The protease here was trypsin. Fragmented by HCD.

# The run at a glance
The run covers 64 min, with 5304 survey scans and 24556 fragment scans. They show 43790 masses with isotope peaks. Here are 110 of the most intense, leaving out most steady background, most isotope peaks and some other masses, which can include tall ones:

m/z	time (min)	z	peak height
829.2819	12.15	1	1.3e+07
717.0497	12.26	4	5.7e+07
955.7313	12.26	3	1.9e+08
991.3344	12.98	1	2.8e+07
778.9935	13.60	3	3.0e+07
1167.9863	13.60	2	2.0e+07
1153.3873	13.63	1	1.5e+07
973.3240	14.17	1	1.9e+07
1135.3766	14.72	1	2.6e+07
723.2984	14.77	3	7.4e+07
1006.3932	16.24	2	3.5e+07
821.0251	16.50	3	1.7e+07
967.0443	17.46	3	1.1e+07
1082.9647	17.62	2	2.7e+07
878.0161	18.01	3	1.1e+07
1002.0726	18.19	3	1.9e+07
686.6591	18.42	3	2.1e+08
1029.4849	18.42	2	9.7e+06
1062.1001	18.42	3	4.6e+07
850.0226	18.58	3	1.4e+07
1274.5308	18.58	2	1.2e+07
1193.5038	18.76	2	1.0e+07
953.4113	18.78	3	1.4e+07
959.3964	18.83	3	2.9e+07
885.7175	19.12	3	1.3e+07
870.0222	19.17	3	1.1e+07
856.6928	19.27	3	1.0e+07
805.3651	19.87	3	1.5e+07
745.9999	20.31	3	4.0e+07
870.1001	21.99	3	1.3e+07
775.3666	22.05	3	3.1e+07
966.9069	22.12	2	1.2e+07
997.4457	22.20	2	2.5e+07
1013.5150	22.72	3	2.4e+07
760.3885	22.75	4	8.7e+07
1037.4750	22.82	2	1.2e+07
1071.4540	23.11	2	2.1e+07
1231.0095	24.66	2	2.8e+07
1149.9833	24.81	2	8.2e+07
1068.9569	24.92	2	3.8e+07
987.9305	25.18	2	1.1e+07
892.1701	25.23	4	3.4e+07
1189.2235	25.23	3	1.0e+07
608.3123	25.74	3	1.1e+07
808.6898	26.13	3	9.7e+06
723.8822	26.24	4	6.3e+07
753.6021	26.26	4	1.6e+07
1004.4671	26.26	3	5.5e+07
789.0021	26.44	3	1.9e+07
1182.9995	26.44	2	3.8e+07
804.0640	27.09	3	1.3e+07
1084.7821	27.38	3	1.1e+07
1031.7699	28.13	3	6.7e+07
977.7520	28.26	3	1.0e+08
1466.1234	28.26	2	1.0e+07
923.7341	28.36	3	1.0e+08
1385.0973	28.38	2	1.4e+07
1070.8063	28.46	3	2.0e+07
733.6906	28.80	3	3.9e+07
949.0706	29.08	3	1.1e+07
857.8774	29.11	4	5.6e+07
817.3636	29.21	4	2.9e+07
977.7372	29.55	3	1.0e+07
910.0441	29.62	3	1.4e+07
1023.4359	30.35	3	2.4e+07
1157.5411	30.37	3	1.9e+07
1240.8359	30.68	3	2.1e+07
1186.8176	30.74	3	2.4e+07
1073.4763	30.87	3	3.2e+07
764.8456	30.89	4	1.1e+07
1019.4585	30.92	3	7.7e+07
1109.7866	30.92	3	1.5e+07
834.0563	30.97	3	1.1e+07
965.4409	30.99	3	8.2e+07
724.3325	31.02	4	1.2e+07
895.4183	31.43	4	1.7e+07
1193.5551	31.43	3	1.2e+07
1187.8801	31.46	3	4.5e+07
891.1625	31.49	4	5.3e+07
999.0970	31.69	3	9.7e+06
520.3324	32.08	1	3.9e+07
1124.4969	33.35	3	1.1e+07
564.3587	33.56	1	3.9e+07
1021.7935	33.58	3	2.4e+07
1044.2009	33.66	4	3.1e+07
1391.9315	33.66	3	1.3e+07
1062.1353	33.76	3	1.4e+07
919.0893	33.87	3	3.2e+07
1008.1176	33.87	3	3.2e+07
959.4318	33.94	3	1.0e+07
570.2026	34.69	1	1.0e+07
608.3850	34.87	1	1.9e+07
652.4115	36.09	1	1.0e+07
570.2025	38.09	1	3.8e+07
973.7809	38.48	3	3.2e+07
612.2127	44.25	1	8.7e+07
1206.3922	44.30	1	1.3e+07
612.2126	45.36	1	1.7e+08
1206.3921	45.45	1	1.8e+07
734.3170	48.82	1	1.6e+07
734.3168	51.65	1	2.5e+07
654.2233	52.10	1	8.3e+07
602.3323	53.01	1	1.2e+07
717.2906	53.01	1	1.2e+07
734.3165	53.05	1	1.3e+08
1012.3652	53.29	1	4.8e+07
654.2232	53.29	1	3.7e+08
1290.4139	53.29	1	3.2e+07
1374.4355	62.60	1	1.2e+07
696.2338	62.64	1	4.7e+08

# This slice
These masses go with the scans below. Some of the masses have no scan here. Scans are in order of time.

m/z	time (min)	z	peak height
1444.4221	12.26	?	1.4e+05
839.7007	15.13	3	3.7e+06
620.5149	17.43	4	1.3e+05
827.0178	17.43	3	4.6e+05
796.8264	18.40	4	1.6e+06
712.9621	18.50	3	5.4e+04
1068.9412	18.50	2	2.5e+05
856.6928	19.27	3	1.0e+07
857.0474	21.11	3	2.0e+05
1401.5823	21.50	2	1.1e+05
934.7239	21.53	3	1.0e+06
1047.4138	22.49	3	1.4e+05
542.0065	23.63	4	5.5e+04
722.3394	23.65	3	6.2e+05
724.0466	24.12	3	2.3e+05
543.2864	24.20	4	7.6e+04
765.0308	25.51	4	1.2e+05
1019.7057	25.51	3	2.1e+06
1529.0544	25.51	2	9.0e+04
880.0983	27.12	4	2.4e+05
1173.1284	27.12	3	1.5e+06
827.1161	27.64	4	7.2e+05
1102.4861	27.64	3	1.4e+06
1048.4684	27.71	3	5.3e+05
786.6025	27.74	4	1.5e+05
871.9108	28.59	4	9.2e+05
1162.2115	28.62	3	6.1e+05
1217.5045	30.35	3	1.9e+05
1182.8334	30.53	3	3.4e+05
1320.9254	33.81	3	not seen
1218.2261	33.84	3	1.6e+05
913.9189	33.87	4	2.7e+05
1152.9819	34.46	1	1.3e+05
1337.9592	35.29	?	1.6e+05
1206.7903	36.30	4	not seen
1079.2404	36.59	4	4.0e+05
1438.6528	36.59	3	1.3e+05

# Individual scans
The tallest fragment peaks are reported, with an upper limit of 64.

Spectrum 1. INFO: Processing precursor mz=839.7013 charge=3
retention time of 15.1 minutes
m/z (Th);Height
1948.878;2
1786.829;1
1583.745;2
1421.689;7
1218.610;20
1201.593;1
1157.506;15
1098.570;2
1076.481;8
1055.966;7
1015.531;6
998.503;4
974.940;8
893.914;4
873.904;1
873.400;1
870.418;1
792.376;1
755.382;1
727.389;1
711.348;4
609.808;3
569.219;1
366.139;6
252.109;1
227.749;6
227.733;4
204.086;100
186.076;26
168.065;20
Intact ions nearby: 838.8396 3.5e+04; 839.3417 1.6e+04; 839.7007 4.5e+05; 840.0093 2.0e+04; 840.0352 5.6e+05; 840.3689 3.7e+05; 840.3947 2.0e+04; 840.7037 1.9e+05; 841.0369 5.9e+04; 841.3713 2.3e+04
Putative peptide: unidentified

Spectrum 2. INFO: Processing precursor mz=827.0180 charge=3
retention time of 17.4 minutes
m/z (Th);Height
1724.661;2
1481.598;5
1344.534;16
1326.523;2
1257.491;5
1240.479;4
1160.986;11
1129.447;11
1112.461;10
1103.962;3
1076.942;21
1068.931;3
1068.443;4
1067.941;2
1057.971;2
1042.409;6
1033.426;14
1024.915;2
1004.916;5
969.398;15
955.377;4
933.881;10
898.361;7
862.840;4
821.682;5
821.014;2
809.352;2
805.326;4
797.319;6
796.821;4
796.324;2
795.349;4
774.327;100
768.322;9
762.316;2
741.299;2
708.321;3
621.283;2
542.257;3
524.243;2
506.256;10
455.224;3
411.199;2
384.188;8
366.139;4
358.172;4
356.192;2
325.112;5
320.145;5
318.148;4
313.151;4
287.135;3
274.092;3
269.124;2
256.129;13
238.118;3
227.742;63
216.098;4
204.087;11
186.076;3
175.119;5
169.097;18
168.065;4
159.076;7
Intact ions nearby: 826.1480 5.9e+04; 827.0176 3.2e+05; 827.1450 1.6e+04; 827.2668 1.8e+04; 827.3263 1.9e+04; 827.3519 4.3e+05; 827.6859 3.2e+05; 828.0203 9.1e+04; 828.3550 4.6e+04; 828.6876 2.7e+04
Putative peptide: SAPASGAAAADQHSQSSC[+57.0215]SSDTTER
Match confidence: 99%
Alternatives: none in contention
Assignments: y23^3 = 774.327, y21^2 = 1076.942, internal AP = 169.097, y12 = 1344.534, y18^2 = 969.398, y20^2 = 1033.426, b3 = 256.129, y10 = 1129.447, y23^2 = 1160.986, y17^2 = 933.881, y22^2 = 1112.461, y4 = 506.256, internal PASGA = 384.188, y16^2 = 898.361, b2 = 159.076, y9 = 1042.409, y14-17^2 iso1 = 797.319, y1 = 175.119, y19^2 = 1004.916, y13 = 1481.598, y11 = 1257.491, y8 = 955.377, y14^2 = 805.326, y7 = 795.349, internal SQ = 216.098, y14-17^2 = 796.821, y15^2 = 862.840, internal PASG = 313.151, y11-17 = 1240.479, y21-18^2 iso1 = 1068.443, y2-17 = 287.135, b7 = 542.257, b3-18 = 238.118, y6 = 708.321, internal PASGAA = 455.224, y12-18 = 1326.523, b7-18 = 524.243, y14-18^2 = 796.324, y13^2 = 741.299, p-18^3 = 821.014, y21-18^2 = 1067.941, y5 = 621.283, y20-17^2 = 1024.915

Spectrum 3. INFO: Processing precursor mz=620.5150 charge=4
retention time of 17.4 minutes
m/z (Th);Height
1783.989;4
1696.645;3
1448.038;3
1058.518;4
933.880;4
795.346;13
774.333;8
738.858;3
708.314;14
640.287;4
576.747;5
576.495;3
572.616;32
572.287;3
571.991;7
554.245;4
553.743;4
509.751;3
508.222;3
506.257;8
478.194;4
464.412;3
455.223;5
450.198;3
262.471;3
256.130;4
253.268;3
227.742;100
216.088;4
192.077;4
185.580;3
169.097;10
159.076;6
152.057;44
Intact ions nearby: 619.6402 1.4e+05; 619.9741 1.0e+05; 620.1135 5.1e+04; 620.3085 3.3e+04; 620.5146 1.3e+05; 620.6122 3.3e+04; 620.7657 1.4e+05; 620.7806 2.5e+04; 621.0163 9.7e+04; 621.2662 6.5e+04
The same neutral mass as scan 2, at another charge and at about the same time. Shared peaks include scan 2's b2, b3, y4, y6, y7, y17^2 and y23^3.
Putative peptide: SAPASGAAAADQHSQSSC[+57.0215]SSDTTER
Match confidence: 90%
Alternatives: none in contention
Assignments: y6 = 708.314, y7 = 795.346, y23^3 = 774.333, y4 = 506.257, b2 = 159.076, y17^2 = 933.880, b3 = 256.130, y8^2 = 478.194

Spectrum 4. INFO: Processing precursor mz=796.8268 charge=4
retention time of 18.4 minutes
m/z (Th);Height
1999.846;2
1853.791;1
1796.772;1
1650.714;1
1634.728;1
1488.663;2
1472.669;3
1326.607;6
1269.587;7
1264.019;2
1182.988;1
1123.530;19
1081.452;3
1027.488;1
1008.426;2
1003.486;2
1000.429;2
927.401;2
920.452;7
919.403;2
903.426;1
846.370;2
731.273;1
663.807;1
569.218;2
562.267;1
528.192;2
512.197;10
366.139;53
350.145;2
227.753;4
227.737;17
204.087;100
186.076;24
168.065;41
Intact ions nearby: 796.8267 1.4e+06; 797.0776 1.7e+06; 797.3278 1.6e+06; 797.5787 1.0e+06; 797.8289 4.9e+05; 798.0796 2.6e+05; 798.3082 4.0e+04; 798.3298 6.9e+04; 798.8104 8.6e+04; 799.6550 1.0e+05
Putative peptide: unidentified

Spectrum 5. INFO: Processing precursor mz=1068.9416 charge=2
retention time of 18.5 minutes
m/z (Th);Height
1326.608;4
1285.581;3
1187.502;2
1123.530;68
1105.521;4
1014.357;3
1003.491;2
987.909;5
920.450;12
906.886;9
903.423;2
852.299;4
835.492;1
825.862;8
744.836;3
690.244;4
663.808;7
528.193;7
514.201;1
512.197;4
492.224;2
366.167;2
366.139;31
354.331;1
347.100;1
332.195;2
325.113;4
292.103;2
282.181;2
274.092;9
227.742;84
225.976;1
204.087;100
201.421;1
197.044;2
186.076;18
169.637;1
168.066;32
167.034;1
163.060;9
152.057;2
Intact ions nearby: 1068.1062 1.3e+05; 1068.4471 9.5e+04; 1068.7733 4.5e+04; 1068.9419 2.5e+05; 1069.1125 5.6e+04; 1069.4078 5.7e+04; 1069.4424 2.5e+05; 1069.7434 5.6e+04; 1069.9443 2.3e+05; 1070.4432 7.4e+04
Putative peptide: LSVEC[+57.0215]ANK, glycosylated (about 1216 Da of glycan, composition uncertain)
Match confidence: 90%
Alternatives: none in contention
Assignments: ox HexNAc = 204.087, Y1 = 1123.530, ox HexNAc-2H2O = 168.066, ox HexHexNAc = 366.139, ox HexNAc-H2O = 186.076, Y0 = 920.450, Y5^2 = 906.886, Y4^2 = 825.862, ox Hex2HexNAc = 528.193, Y2^2 = 663.808, Y2 = 1326.608, Y3^2 = 744.836, b3-18 = 282.181, y3 = 332.195, y4 = 492.224

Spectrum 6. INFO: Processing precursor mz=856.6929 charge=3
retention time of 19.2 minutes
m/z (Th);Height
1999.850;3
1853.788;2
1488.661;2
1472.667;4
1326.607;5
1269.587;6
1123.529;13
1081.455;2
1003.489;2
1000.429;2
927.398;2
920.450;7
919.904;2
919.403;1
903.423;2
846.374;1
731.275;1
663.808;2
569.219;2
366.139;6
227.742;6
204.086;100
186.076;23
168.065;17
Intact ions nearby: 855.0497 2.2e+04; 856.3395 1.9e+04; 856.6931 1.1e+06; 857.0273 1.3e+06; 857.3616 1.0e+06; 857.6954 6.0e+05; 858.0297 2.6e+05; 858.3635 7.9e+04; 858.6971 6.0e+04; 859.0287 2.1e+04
Putative peptide: none found

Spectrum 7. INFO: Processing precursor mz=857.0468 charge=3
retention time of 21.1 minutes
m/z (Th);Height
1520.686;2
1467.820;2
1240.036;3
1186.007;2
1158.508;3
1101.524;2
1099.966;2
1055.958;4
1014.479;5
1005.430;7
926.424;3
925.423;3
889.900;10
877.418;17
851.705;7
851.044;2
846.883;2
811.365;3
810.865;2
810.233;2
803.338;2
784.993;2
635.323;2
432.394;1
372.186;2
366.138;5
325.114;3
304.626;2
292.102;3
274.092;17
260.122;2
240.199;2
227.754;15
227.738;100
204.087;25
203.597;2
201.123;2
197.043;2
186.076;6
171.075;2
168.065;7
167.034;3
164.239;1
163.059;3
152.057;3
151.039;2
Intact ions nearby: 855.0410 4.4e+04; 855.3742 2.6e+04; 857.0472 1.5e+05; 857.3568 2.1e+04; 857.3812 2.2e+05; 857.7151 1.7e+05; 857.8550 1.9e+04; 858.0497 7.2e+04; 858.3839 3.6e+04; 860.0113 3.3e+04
Putative peptide: LSGNSTC[+57.0215]ASATSETTSHPTC[+57.0215]GSVTR
Match confidence: 90%
Alternatives: none in contention
Assignments: y8 = 877.418, y17^2 = 889.900, y19^2 = 1005.430, y9 = 1014.479, y20^2 = 1055.958, y15^2 iso1 = 811.365, y18^2 = 925.423, p-18^3 = 851.044, y15^2 = 810.865, b4 = 372.186, b2 = 201.123

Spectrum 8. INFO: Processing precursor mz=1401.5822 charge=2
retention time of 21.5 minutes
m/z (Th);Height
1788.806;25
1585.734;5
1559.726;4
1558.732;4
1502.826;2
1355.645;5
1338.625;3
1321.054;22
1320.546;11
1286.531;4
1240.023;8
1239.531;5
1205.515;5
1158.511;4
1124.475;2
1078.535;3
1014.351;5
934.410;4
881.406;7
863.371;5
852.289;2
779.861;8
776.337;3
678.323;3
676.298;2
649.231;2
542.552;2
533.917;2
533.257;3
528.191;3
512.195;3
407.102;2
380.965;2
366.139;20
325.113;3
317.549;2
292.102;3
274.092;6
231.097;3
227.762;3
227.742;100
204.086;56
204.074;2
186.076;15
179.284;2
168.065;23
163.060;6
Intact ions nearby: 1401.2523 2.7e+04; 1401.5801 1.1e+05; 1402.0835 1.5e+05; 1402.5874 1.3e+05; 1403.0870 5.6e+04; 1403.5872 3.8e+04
Putative peptide: TEPPLNASAGDQEEK carrying about 1216 Da of N-glycan of unsettled composition
Match confidence: 90%
Alternatives: none in contention
Assignments: ox HexNAc = 204.086, Y1 = 1788.806, ox HexNAc-2H2O = 168.065, ox HexHexNAc = 366.139, ox HexNAc-H2O = 186.076, Y5^2 iso1 = 1240.023, y8 = 863.371, Y5^2 = 1239.531, y13 = 1355.645, Y0 = 1585.734, y9 = 934.410, Y4^2 = 1158.511, y4 = 533.257, y13-17 = 1338.625, y13^2 = 678.323, b2 = 231.097, y7 = 776.337, ox Hex2HexNAc = 528.191

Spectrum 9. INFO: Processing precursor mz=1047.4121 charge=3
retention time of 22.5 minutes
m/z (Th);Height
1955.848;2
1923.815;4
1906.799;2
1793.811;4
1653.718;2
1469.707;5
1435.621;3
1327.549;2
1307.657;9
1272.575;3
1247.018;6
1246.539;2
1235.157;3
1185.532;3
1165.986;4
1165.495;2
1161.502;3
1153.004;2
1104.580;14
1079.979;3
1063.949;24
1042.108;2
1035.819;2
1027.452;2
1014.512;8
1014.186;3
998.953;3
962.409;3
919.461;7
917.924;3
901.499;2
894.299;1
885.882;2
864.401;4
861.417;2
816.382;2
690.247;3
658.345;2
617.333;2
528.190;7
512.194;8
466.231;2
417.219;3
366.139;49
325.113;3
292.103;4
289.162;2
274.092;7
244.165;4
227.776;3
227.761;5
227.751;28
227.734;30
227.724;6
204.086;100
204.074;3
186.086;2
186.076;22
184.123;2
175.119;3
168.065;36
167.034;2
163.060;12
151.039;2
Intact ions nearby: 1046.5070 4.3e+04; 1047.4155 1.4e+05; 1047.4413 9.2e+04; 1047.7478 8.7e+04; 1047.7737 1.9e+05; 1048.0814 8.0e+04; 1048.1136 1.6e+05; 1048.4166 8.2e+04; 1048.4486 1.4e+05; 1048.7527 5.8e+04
Putative peptide: NASSEYSGTYSC[+57.0215]TVQNR, glycosylated (about 1216 Da of glycan, composition uncertain)
Match confidence: 90%
Alternatives: none in contention
Assignments: ox HexNAc = 204.086, ox HexHexNAc = 366.139, ox HexNAc-2H2O = 168.065, Y1^2 = 1063.949, ox HexNAc-H2O = 186.076, ox Hex2HexNAc = 528.190, Y0 = 1923.815, y7 = 864.401, y1 = 175.119, Y0^2 = 962.409, y3 = 417.219, y10 = 1185.532, y12 = 1435.621, y11 = 1272.575, b2 = 186.086, Y2^2 = 1165.495, y8 = 1027.452, y5 = 617.333, y2 = 289.162, Y4^2 = 1327.549

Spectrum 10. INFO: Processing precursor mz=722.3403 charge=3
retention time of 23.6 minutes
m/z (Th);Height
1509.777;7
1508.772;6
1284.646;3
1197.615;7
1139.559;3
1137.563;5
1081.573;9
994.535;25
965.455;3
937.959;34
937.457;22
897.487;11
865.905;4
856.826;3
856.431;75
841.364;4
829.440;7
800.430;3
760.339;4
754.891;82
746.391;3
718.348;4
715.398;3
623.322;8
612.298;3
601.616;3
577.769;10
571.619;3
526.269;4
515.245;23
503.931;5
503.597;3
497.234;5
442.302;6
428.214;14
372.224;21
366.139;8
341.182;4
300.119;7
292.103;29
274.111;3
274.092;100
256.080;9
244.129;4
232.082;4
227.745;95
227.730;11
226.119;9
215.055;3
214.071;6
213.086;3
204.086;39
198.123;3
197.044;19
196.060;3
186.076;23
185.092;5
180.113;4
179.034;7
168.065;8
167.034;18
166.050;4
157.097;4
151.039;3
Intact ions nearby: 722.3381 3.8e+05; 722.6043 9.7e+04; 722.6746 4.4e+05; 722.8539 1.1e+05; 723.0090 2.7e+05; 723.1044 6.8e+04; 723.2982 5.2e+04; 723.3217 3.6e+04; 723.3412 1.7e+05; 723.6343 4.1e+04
Putative peptide: SPDKSPPPSMLPQK + O-linked sugar of composition HexNAc1Hex1NeuAc1 (+656.228 Da) (site open)
Match confidence: 90%
Alternatives: none in contention
Assignments: ox NeuAc-H2O = 274.092, Y0^2 = 754.891, Y1^2 = 856.431, ox HexNAc = 204.086, ox NeuAc = 292.103, y9 = 994.535, b5 = 515.245, ox HexNAc-H2O = 186.076, y3 = 372.224, b4 = 428.214, y8 = 897.487, internal PQ = 226.119, y10 = 1081.573, ox HexHexNAc = 366.139, ox HexNAc-2H2O = 168.065, internal PPPSML = 623.322, b3 = 300.119, Y0 iso1 = 1509.777, Y0 = 1508.772, b2 = 185.092, b11 = 1137.563, b5-18 = 497.234, Y0^3 iso1 = 503.931, a2 = 157.097, internal DK = 244.129, internal PPSML = 526.269, internal PDK = 341.182, y7 = 800.430, internal PQ-28 = 198.123, Y0^3 = 503.597, internal PD = 213.086, b6 = 612.298

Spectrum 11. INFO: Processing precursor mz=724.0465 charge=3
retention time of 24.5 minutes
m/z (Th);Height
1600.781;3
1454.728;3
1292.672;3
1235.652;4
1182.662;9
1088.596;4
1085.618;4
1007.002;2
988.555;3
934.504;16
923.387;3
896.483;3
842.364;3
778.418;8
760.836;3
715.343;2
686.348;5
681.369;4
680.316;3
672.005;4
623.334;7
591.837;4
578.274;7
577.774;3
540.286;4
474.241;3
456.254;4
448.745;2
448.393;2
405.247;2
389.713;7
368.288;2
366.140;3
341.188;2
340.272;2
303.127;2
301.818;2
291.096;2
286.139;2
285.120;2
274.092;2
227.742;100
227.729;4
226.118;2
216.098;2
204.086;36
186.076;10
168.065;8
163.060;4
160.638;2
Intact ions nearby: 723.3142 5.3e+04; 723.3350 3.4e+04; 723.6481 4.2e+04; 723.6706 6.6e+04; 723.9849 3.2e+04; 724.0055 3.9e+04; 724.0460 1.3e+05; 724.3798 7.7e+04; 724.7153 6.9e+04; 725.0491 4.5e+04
Putative peptide: SSQPGTSQSKPPPLPPQPPSR
Match confidence: 90%
Alternatives: none in contention
Assignments: y18^2 = 934.504, y11 = 1182.662, y7 = 778.418, y18^3 = 623.334, y7^2 = 389.713, y4 = 456.254, y10 = 1085.618, y6 = 681.369, y11^2 = 591.837, y9 = 988.555, b9-18 = 842.364, b3-18 = 285.120, y6^2 = 341.188, b3 = 303.127, internal PPPL = 405.247

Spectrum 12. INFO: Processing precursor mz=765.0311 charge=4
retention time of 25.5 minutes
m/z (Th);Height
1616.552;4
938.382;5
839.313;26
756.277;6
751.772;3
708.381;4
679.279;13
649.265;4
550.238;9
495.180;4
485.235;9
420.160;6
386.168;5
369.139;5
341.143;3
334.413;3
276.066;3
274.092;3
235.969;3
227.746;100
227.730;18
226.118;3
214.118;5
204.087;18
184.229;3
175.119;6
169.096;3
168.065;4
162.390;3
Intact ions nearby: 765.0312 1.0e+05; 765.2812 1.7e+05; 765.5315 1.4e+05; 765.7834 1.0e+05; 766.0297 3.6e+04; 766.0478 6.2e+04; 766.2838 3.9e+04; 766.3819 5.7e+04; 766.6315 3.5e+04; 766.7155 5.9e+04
Putative peptide: VNDGVC[+57.0215]DC[+57.0215]C[+57.0215]DGTDEYNSGTVC[+57.0215]ENTC[+57.0215]R
Match confidence: 90%
Alternatives: none in contention
Assignments: y6 = 839.313, y5 = 679.279, b5 = 485.235, y4 = 550.238, y1 = 175.119, y6^2 = 420.160, b2 = 214.118, b4 = 386.168, y7 = 938.382, b4-17 = 369.139, y11^2 = 649.265

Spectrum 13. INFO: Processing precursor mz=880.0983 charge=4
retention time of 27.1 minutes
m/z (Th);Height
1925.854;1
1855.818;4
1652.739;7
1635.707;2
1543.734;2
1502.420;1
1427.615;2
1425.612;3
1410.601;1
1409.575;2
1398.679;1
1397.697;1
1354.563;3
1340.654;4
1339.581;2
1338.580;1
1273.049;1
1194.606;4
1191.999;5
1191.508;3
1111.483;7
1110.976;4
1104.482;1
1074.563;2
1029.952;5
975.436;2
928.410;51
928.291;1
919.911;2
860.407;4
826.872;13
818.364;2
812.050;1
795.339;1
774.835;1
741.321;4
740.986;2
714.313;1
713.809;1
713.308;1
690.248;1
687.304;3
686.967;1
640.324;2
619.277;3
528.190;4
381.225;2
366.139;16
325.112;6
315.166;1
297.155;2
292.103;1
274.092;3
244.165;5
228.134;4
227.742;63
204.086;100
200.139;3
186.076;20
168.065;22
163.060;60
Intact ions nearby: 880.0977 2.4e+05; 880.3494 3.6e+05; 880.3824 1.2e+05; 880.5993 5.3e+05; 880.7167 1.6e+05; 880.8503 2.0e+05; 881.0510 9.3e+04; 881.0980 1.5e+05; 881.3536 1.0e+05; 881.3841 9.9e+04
Putative peptide: NLSFSEDGYQMHPK with an N-glycan of about 1865 Da, composition not settled
Match confidence: 90%
Alternatives: none in contention
Assignments: ox HexNAc = 204.086, Y1^2 = 928.410, ox HexNAc-2H2O = 168.065, ox HexNAc-H2O = 186.076, ox HexHexNAc = 366.139, Y0^2 = 826.872, Y3^2 iso1 = 1111.483, Y0 = 1652.739, Y2^2 = 1029.952, Y4^2 = 1191.999, y2 = 244.165, y7 = 860.407, Y3^2 = 1110.976, Y3^3 iso1 = 741.321, ox Hex2HexNAc = 528.190, Y1 = 1855.818, b2 = 228.134, Y1^3 = 619.277, y12 = 1425.612, y10 = 1191.508, a2 = 200.139, y5 = 640.324, b3-18 = 297.155, Y3^3 = 740.986, b12 = 1409.575, y11 iso1 = 1339.581, y3 = 381.225, y8 = 975.436, y12^2 iso2 = 714.313, y11 = 1338.580, y9 = 1104.482, y12^2 iso1 = 713.809, b3 = 315.166, Y2^3 = 686.967, y12^2 = 713.308

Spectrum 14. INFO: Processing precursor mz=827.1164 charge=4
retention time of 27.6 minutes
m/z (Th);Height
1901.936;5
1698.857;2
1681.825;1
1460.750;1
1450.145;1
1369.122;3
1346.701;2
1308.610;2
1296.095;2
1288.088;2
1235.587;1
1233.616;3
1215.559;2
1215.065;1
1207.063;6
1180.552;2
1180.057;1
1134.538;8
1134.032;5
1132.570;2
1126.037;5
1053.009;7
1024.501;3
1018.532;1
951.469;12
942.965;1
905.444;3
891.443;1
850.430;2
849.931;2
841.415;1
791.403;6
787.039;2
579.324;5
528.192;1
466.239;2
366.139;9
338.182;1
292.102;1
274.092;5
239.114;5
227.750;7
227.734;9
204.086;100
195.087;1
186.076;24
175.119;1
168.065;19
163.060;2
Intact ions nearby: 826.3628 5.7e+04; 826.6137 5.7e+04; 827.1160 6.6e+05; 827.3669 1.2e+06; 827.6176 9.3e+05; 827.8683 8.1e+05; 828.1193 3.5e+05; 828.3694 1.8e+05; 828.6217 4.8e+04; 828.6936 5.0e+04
Putative peptide: THNLTNLNPDLQYR with an N-glycan of about 1607 Da, composition not settled
Match confidence: 90%
Alternatives: none in contention
Assignments: ox HexNAc = 204.086, ox HexNAc-H2O = 186.076, ox HexNAc-2H2O = 168.065, Y1^2 = 951.469, ox HexHexNAc = 366.139, Y3^2 iso1 = 1134.538, Y2^2 = 1053.009, y6 = 791.403, Y1 = 1901.936, b2 = 239.114, Y2+Fuc^2 = 1126.037, Y3^2 = 1134.032, y4 = 579.324, y7 = 905.444, Y1+Fuc^2 = 1024.501, b11 = 1233.616, Y0^2 iso1 = 850.430, Y4^2 iso1 = 1215.559, Y5^2 = 1296.095, y11 = 1346.701, Y0 = 1698.857, Y0^2 = 849.931, b4 = 466.239, y9 = 1132.570, y1 = 175.119, y8 = 1018.532, y12 = 1460.750, Y4^2 = 1215.065, y2 = 338.182, ox Hex2HexNAc = 528.192

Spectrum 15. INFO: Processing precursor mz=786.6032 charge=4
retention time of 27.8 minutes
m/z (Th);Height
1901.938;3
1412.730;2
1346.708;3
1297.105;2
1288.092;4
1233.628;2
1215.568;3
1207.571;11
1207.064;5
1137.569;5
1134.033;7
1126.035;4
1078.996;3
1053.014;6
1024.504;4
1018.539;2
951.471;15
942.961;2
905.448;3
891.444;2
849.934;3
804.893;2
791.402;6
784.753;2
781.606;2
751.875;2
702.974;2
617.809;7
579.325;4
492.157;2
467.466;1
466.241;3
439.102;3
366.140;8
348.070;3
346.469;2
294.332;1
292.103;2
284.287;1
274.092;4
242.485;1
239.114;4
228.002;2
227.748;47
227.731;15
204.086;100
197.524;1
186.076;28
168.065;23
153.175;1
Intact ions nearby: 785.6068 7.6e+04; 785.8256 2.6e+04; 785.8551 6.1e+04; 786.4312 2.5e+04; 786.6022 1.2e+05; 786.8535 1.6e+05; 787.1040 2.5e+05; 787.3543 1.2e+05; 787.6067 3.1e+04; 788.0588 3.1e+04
Putative peptide: THNLTNLNPDLQYR carrying about 1445 Da of N-glycan of unsettled composition
Match confidence: 90%
Alternatives: none in contention
Assignments: ox HexNAc = 204.086, ox HexNAc-H2O = 186.076, ox HexNAc-2H2O = 168.065, Y1^2 = 951.471, ox HexHexNAc = 366.140, Y3^2 = 1134.033, y6 = 791.402, Y2^2 = 1053.014, y4 = 579.325, Y1+Fuc^2 = 1024.504, Y2+Fuc^2 = 1126.035, b2 = 239.114, y7 = 905.448, Y1 = 1901.938, y11 = 1346.708, Y0^2 = 849.934, b4 = 466.241, b11 = 1233.628, y8 = 1018.539, b8-17 = 891.444

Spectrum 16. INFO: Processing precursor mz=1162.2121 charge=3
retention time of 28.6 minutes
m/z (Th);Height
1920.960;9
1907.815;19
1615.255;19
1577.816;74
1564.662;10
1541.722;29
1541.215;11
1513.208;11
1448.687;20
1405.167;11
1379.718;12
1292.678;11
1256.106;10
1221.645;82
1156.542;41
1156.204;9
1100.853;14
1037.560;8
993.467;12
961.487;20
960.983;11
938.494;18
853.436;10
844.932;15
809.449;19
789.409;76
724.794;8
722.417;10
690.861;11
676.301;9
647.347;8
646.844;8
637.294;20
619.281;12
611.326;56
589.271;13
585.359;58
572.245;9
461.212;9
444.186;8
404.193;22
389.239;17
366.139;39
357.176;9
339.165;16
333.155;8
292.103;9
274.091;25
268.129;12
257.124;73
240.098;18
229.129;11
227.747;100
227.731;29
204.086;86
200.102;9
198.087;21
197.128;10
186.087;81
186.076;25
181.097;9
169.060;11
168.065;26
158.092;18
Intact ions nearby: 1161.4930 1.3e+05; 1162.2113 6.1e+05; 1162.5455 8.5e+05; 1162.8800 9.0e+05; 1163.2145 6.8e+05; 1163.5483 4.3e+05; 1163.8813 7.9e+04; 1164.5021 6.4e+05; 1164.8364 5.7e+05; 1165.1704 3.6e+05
Putative peptide: NAAFGQSGGANSDSNSVGSAQPTSAPSVESHPVLEK
Match confidence: 99%
Alternatives: none in contention
Assignments: y11 = 1221.645, b2 = 186.087, y15^2 = 789.409, y15 = 1577.816, b3 = 257.124, y5 = 585.359, y11^2 = 611.326, p-17^3 = 1156.542, y32^2 iso1 = 1541.722, b4 = 404.193, internal PSVESH = 637.294, y19^2 iso1 = 961.487, y30^2 = 1448.687, b21 = 1907.815, y7 = 809.449, a2 = 158.092, y8 = 938.494, b3-17 = 240.098, y3 = 389.239, y16-17^2 = 844.932, b6 = 589.271, y13 = 1379.718, y12 = 1292.678, y32^2 = 1541.215, y29^2 = 1405.167, b2-17 = 169.060, y19^2 = 960.983, a3 = 229.129, internal PV = 197.128, y6 = 722.417, y16^2 = 853.436, b17 = 1564.662, b7 = 676.301, b6-17 = 572.245, internal PTSA = 357.176, b5 = 461.212, internal AQ = 200.102, y19 = 1920.960, p-18^3 = 1156.204, b5-17 = 444.186, internal FGQ = 333.155, y12^2 iso1 = 647.347, y9 = 1037.560, y12^2 = 646.844

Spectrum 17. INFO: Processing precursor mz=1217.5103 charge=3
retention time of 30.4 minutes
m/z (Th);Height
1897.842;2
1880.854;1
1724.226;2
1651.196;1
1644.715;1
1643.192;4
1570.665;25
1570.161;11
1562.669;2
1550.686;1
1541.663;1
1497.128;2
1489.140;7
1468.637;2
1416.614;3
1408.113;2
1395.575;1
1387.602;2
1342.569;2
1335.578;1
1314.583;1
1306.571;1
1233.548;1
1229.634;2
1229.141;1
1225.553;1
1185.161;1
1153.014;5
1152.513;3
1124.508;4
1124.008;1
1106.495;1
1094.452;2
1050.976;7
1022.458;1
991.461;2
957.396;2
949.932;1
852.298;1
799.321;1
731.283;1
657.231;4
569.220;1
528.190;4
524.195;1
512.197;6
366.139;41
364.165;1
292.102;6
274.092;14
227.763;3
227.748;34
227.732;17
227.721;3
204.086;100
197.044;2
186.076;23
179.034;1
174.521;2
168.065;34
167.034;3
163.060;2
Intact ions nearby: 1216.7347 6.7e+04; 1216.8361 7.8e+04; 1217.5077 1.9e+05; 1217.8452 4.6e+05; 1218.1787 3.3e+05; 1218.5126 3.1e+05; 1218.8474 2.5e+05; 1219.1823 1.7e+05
Putative peptide: GNGTLITFHSAFQC[+57.0215]C[+57.0215]GK, glycosylated (about 1753 Da of glycan, composition uncertain)
Match confidence: 90%
Alternatives: none in contention
Assignments: ox HexNAc = 204.086, ox HexHexNAc = 366.139, ox HexNAc-2H2O = 168.065, ox HexNAc-H2O = 186.076, Y1^2 = 1050.976, ox HexHexNAcFuc = 512.197, Y2^2 iso1 = 1153.014, ox Hex2HexNAc = 528.190, Y2^2 = 1152.513, y8 = 957.396, y9 = 1094.452, y11 = 1342.569, Y3^2 = 1233.548, Y2+Fuc^2 = 1225.553, y6 = 799.321, y3 = 364.165, Y1+Fuc^2 = 1124.008, Y4^2 = 1314.583, y4 = 524.195

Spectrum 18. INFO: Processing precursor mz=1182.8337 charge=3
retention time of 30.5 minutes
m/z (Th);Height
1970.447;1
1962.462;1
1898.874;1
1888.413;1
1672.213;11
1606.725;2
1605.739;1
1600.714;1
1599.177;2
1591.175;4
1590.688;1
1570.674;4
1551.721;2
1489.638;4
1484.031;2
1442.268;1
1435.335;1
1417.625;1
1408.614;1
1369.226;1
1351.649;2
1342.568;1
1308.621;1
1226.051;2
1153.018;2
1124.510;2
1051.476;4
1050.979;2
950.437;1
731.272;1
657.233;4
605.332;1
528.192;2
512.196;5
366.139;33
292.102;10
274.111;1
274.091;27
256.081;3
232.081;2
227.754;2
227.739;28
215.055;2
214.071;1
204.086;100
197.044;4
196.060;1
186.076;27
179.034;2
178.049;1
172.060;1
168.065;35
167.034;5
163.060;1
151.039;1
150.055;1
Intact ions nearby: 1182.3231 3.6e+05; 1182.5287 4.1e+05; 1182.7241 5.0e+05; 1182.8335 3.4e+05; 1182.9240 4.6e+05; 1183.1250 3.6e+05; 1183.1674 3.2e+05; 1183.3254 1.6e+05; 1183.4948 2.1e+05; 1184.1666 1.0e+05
Putative peptide: no reliable match

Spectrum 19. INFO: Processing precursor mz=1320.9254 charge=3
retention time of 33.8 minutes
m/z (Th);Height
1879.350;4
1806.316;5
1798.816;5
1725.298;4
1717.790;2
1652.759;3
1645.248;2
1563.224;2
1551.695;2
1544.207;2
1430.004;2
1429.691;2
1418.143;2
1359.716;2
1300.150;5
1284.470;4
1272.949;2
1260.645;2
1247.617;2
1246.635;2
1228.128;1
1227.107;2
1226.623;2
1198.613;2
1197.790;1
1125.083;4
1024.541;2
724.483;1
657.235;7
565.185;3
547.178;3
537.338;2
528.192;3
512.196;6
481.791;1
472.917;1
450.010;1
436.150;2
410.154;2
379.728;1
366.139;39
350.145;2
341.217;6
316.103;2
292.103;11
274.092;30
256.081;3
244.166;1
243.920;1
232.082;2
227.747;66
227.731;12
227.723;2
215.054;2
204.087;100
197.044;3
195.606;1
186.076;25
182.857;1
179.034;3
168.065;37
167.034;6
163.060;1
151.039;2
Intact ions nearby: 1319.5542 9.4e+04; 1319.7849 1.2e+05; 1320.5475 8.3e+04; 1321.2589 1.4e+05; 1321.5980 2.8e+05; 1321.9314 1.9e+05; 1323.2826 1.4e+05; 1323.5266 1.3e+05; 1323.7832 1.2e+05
Putative peptide: VSVVNSTLAEAHWDPVPPK, glycosylated (about 1915 Da of glycan, composition uncertain)
Match confidence: 90%
Alternatives: none in contention
Assignments: ox HexNAc = 204.087, ox HexHexNAc = 366.139, ox HexNAc-2H2O = 168.065, ox HexNAc-H2O = 186.076, y3 = 341.217, ox HexHexNAcFuc = 512.196, Y1^2 = 1125.083, ox Hex2HexNAc = 528.192, y11 = 1246.635, Y2^2 = 1226.623, y12 = 1359.716, y5 = 537.338, y2 = 244.166

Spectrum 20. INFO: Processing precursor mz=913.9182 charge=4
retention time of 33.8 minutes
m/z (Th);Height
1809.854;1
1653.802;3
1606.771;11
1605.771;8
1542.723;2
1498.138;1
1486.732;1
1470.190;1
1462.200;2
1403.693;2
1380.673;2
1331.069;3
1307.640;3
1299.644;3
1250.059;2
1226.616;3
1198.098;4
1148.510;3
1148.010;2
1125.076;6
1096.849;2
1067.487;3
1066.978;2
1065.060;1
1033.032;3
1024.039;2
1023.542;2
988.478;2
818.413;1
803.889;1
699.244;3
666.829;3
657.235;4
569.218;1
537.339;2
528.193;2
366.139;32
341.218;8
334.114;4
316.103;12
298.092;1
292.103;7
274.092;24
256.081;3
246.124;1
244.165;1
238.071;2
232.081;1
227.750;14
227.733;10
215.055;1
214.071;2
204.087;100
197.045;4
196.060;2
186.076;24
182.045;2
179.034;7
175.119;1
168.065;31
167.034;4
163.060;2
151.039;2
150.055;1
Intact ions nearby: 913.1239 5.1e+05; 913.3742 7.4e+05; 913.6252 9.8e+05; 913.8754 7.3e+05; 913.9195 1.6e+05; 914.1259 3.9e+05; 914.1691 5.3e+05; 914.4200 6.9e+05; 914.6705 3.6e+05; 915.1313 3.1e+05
Putative peptide: VSVVNSTLAEAHWDPVPPK carrying about 1607 Da of N-glycan of unsettled composition
Match confidence: 90%
Alternatives: none in contention
Assignments: ox HexNAc = 204.087, ox HexHexNAc = 366.139, ox HexNAc-2H2O = 168.065, ox HexNAc-H2O = 186.076, b15 = 1606.771, y3 = 341.218, Y1^2 = 1125.076, Y1+Fuc^2 = 1198.098, Y2^2 = 1226.616, Y2+Fuc^2 = 1299.644, Y3^2 = 1307.640, ox Hex2HexNAc = 528.193, Y0^2 iso1 = 1024.039, y5 = 537.339, Y0^2 = 1023.542, y2 = 244.165, b15^2 = 803.889

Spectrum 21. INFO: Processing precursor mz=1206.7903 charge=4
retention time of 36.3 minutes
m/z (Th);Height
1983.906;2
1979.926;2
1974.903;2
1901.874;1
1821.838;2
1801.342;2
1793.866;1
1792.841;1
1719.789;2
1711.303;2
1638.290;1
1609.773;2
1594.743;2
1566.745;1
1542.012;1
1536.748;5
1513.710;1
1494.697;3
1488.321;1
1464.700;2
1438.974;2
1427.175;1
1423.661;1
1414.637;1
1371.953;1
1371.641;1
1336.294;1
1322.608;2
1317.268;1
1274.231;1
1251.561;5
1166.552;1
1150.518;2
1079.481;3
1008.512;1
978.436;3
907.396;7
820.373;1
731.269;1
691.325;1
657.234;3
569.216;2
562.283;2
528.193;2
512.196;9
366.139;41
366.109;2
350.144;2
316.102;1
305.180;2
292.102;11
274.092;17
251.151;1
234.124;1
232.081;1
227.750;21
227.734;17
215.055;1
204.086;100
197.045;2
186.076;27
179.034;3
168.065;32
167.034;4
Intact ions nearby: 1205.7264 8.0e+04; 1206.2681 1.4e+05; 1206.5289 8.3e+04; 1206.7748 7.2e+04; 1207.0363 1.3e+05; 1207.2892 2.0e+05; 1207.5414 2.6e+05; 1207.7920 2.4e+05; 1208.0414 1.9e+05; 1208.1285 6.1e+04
Putative peptide: LHPNVTLDGESLVATATATASEEQEGTK, glycosylated (about 1955 Da of glycan, composition uncertain)
Match confidence: 90%
Alternatives: none in contention
Assignments: ox HexNAc = 204.086, ox HexHexNAc = 366.139, ox HexNAc-2H2O = 168.065, ox HexNAc-H2O = 186.076, ox NeuAc-H2O = 274.092, ox NeuAc = 292.102, y8 = 907.396, Y1^2 = 1536.748, y12 = 1251.561, ox HexHexNAcNeuAc = 657.234, y15 = 1494.697, y10 = 1079.481, y9 = 978.436, ox Hex2HexNAc = 528.193, y5 = 562.283, y11 = 1150.518, y3 = 305.180, y13 = 1322.608, y20 = 1979.926, y14 = 1423.661, y6 = 691.325, Y2^2 = 1638.290, y7 = 820.373, y18 = 1793.866, b2 = 251.151

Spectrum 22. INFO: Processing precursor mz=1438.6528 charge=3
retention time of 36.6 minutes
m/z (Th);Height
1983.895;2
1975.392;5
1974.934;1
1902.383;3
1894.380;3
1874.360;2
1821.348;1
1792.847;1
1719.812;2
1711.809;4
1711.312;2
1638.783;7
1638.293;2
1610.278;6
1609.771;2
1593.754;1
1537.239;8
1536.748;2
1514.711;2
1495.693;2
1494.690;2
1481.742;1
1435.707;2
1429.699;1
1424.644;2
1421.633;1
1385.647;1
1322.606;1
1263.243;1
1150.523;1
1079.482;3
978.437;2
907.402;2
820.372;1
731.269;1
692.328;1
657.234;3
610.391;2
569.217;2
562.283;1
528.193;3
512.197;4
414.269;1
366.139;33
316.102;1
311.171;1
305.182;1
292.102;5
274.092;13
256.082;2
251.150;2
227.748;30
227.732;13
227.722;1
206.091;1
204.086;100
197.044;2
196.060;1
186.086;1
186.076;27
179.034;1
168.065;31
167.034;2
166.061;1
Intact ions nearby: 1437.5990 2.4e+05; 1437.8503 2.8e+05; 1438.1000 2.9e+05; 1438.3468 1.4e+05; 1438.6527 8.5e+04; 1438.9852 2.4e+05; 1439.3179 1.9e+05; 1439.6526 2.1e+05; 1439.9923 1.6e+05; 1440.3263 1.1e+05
Putative peptide: LHPNVTLDGESLVATATATASEEQEGTK, glycosylated (about 1445 Da of glycan, composition uncertain)
Match confidence: 90%
Alternatives: none in contention
Assignments: ox HexNAc = 204.086, ox HexHexNAc = 366.139, ox HexNAc-2H2O = 168.065, ox HexNAc-H2O = 186.076, Y1^2 iso1 = 1537.239, Y1+Fuc^2 iso1 = 1610.278, ox HexHexNAcFuc = 512.197, Y2+Fuc^2 iso1 = 1711.809, ox Hex2HexNAc = 528.193, y10 = 1079.482, Y1^2 = 1536.748, b2 = 251.150, y15 iso1 = 1495.693, y15 = 1494.690, y9 = 978.437, Y2^2 = 1638.293, Y1+Fuc^2 = 1609.771, y8 = 907.402, Y2+Fuc^2 = 1711.312, y13 = 1322.606, y5 = 562.283, y11 = 1150.523, internal PNV = 311.171, y16 = 1593.754, y7 = 820.372, y3 = 305.182

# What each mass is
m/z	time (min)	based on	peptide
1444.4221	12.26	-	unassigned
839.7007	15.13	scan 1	unassigned
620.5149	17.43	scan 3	SAPASGAAAADQHSQSSC[+57.0215]SSDTTER
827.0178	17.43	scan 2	SAPASGAAAADQHSQSSC[+57.0215]SSDTTER
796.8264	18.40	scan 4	unassigned
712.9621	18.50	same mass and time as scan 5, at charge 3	LSVEC[+57.0215]ANK with an N-glycan of about 1216 Da, composition not settled
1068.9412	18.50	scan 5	LSVEC[+57.0215]ANK carrying about 1216 Da of N-glycan of unsettled composition
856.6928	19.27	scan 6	unassigned
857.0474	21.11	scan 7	LSGNSTC[+57.0215]ASATSETTSHPTC[+57.0215]GSVTR
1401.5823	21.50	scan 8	TEPPLNASAGDQEEK with an N-glycan of about 1216 Da, composition not settled
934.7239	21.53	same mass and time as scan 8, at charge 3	TEPPLNASAGDQEEK with an N-glycan of about 1216 Da, composition not settled
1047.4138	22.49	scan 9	NASSEYSGTYSC[+57.0215]TVQNR with an N-glycan of about 1216 Da, composition not settled
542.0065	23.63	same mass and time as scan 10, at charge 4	SPDKSPPPSMLPQK with O-linked sugar of composition HexNAc1Hex1NeuAc1 (+656.228 Da) (unlocalised)
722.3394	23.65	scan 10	SPDKSPPPSMLPQK, carrying O-linked sugar of composition HexNAc1Hex1NeuAc1 (+656.228 Da) at an undetermined site
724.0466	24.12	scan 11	SSQPGTSQSKPPPLPPQPPSR
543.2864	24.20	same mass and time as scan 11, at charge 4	SSQPGTSQSKPPPLPPQPPSR
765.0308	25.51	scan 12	VNDGVC[+57.0215]DC[+57.0215]C[+57.0215]DGTDEYNSGTVC[+57.0215]ENTC[+57.0215]R
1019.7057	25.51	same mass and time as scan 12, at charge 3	VNDGVC[+57.0215]DC[+57.0215]C[+57.0215]DGTDEYNSGTVC[+57.0215]ENTC[+57.0215]R
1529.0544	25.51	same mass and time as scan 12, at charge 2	VNDGVC[+57.0215]DC[+57.0215]C[+57.0215]DGTDEYNSGTVC[+57.0215]ENTC[+57.0215]R
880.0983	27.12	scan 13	NLSFSEDGYQMHPK, glycosylated (about 1865 Da of glycan, composition uncertain)
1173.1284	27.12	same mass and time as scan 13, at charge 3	NLSFSEDGYQMHPK with an N-glycan of about 1865 Da, composition not settled
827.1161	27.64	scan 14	THNLTNLNPDLQYR with an N-glycan of about 1607 Da, composition not settled
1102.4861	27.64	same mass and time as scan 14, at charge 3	THNLTNLNPDLQYR, glycosylated (about 1607 Da of glycan, composition uncertain)
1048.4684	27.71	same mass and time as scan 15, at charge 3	THNLTNLNPDLQYR plus an N-glycan near 1445 Da; its composition is open
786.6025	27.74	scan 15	THNLTNLNPDLQYR carrying about 1445 Da of N-glycan of unsettled composition
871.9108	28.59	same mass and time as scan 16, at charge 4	NAAFGQSGGANSDSNSVGSAQPTSAPSVESHPVLEK
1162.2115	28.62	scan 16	NAAFGQSGGANSDSNSVGSAQPTSAPSVESHPVLEK
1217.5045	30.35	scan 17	GNGTLITFHSAFQC[+57.0215]C[+57.0215]GK plus an N-glycan near 1753 Da; its composition is open
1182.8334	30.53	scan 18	unassigned
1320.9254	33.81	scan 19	VSVVNSTLAEAHWDPVPPK, glycosylated (about 1915 Da of glycan, composition uncertain)
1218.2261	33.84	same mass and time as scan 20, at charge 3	VSVVNSTLAEAHWDPVPPK carrying about 1607 Da of N-glycan of unsettled composition
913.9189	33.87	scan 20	VSVVNSTLAEAHWDPVPPK with an N-glycan of about 1607 Da, composition not settled
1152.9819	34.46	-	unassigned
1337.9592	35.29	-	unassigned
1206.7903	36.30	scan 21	LHPNVTLDGESLVATATATASEEQEGTK plus an N-glycan near 1955 Da; its composition is open
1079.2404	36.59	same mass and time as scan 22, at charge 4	LHPNVTLDGESLVATATATASEEQEGTK, glycosylated (about 1445 Da of glycan, composition uncertain)
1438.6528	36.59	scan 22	LHPNVTLDGESLVATATATASEEQEGTK plus an N-glycan near 1445 Da; its composition is open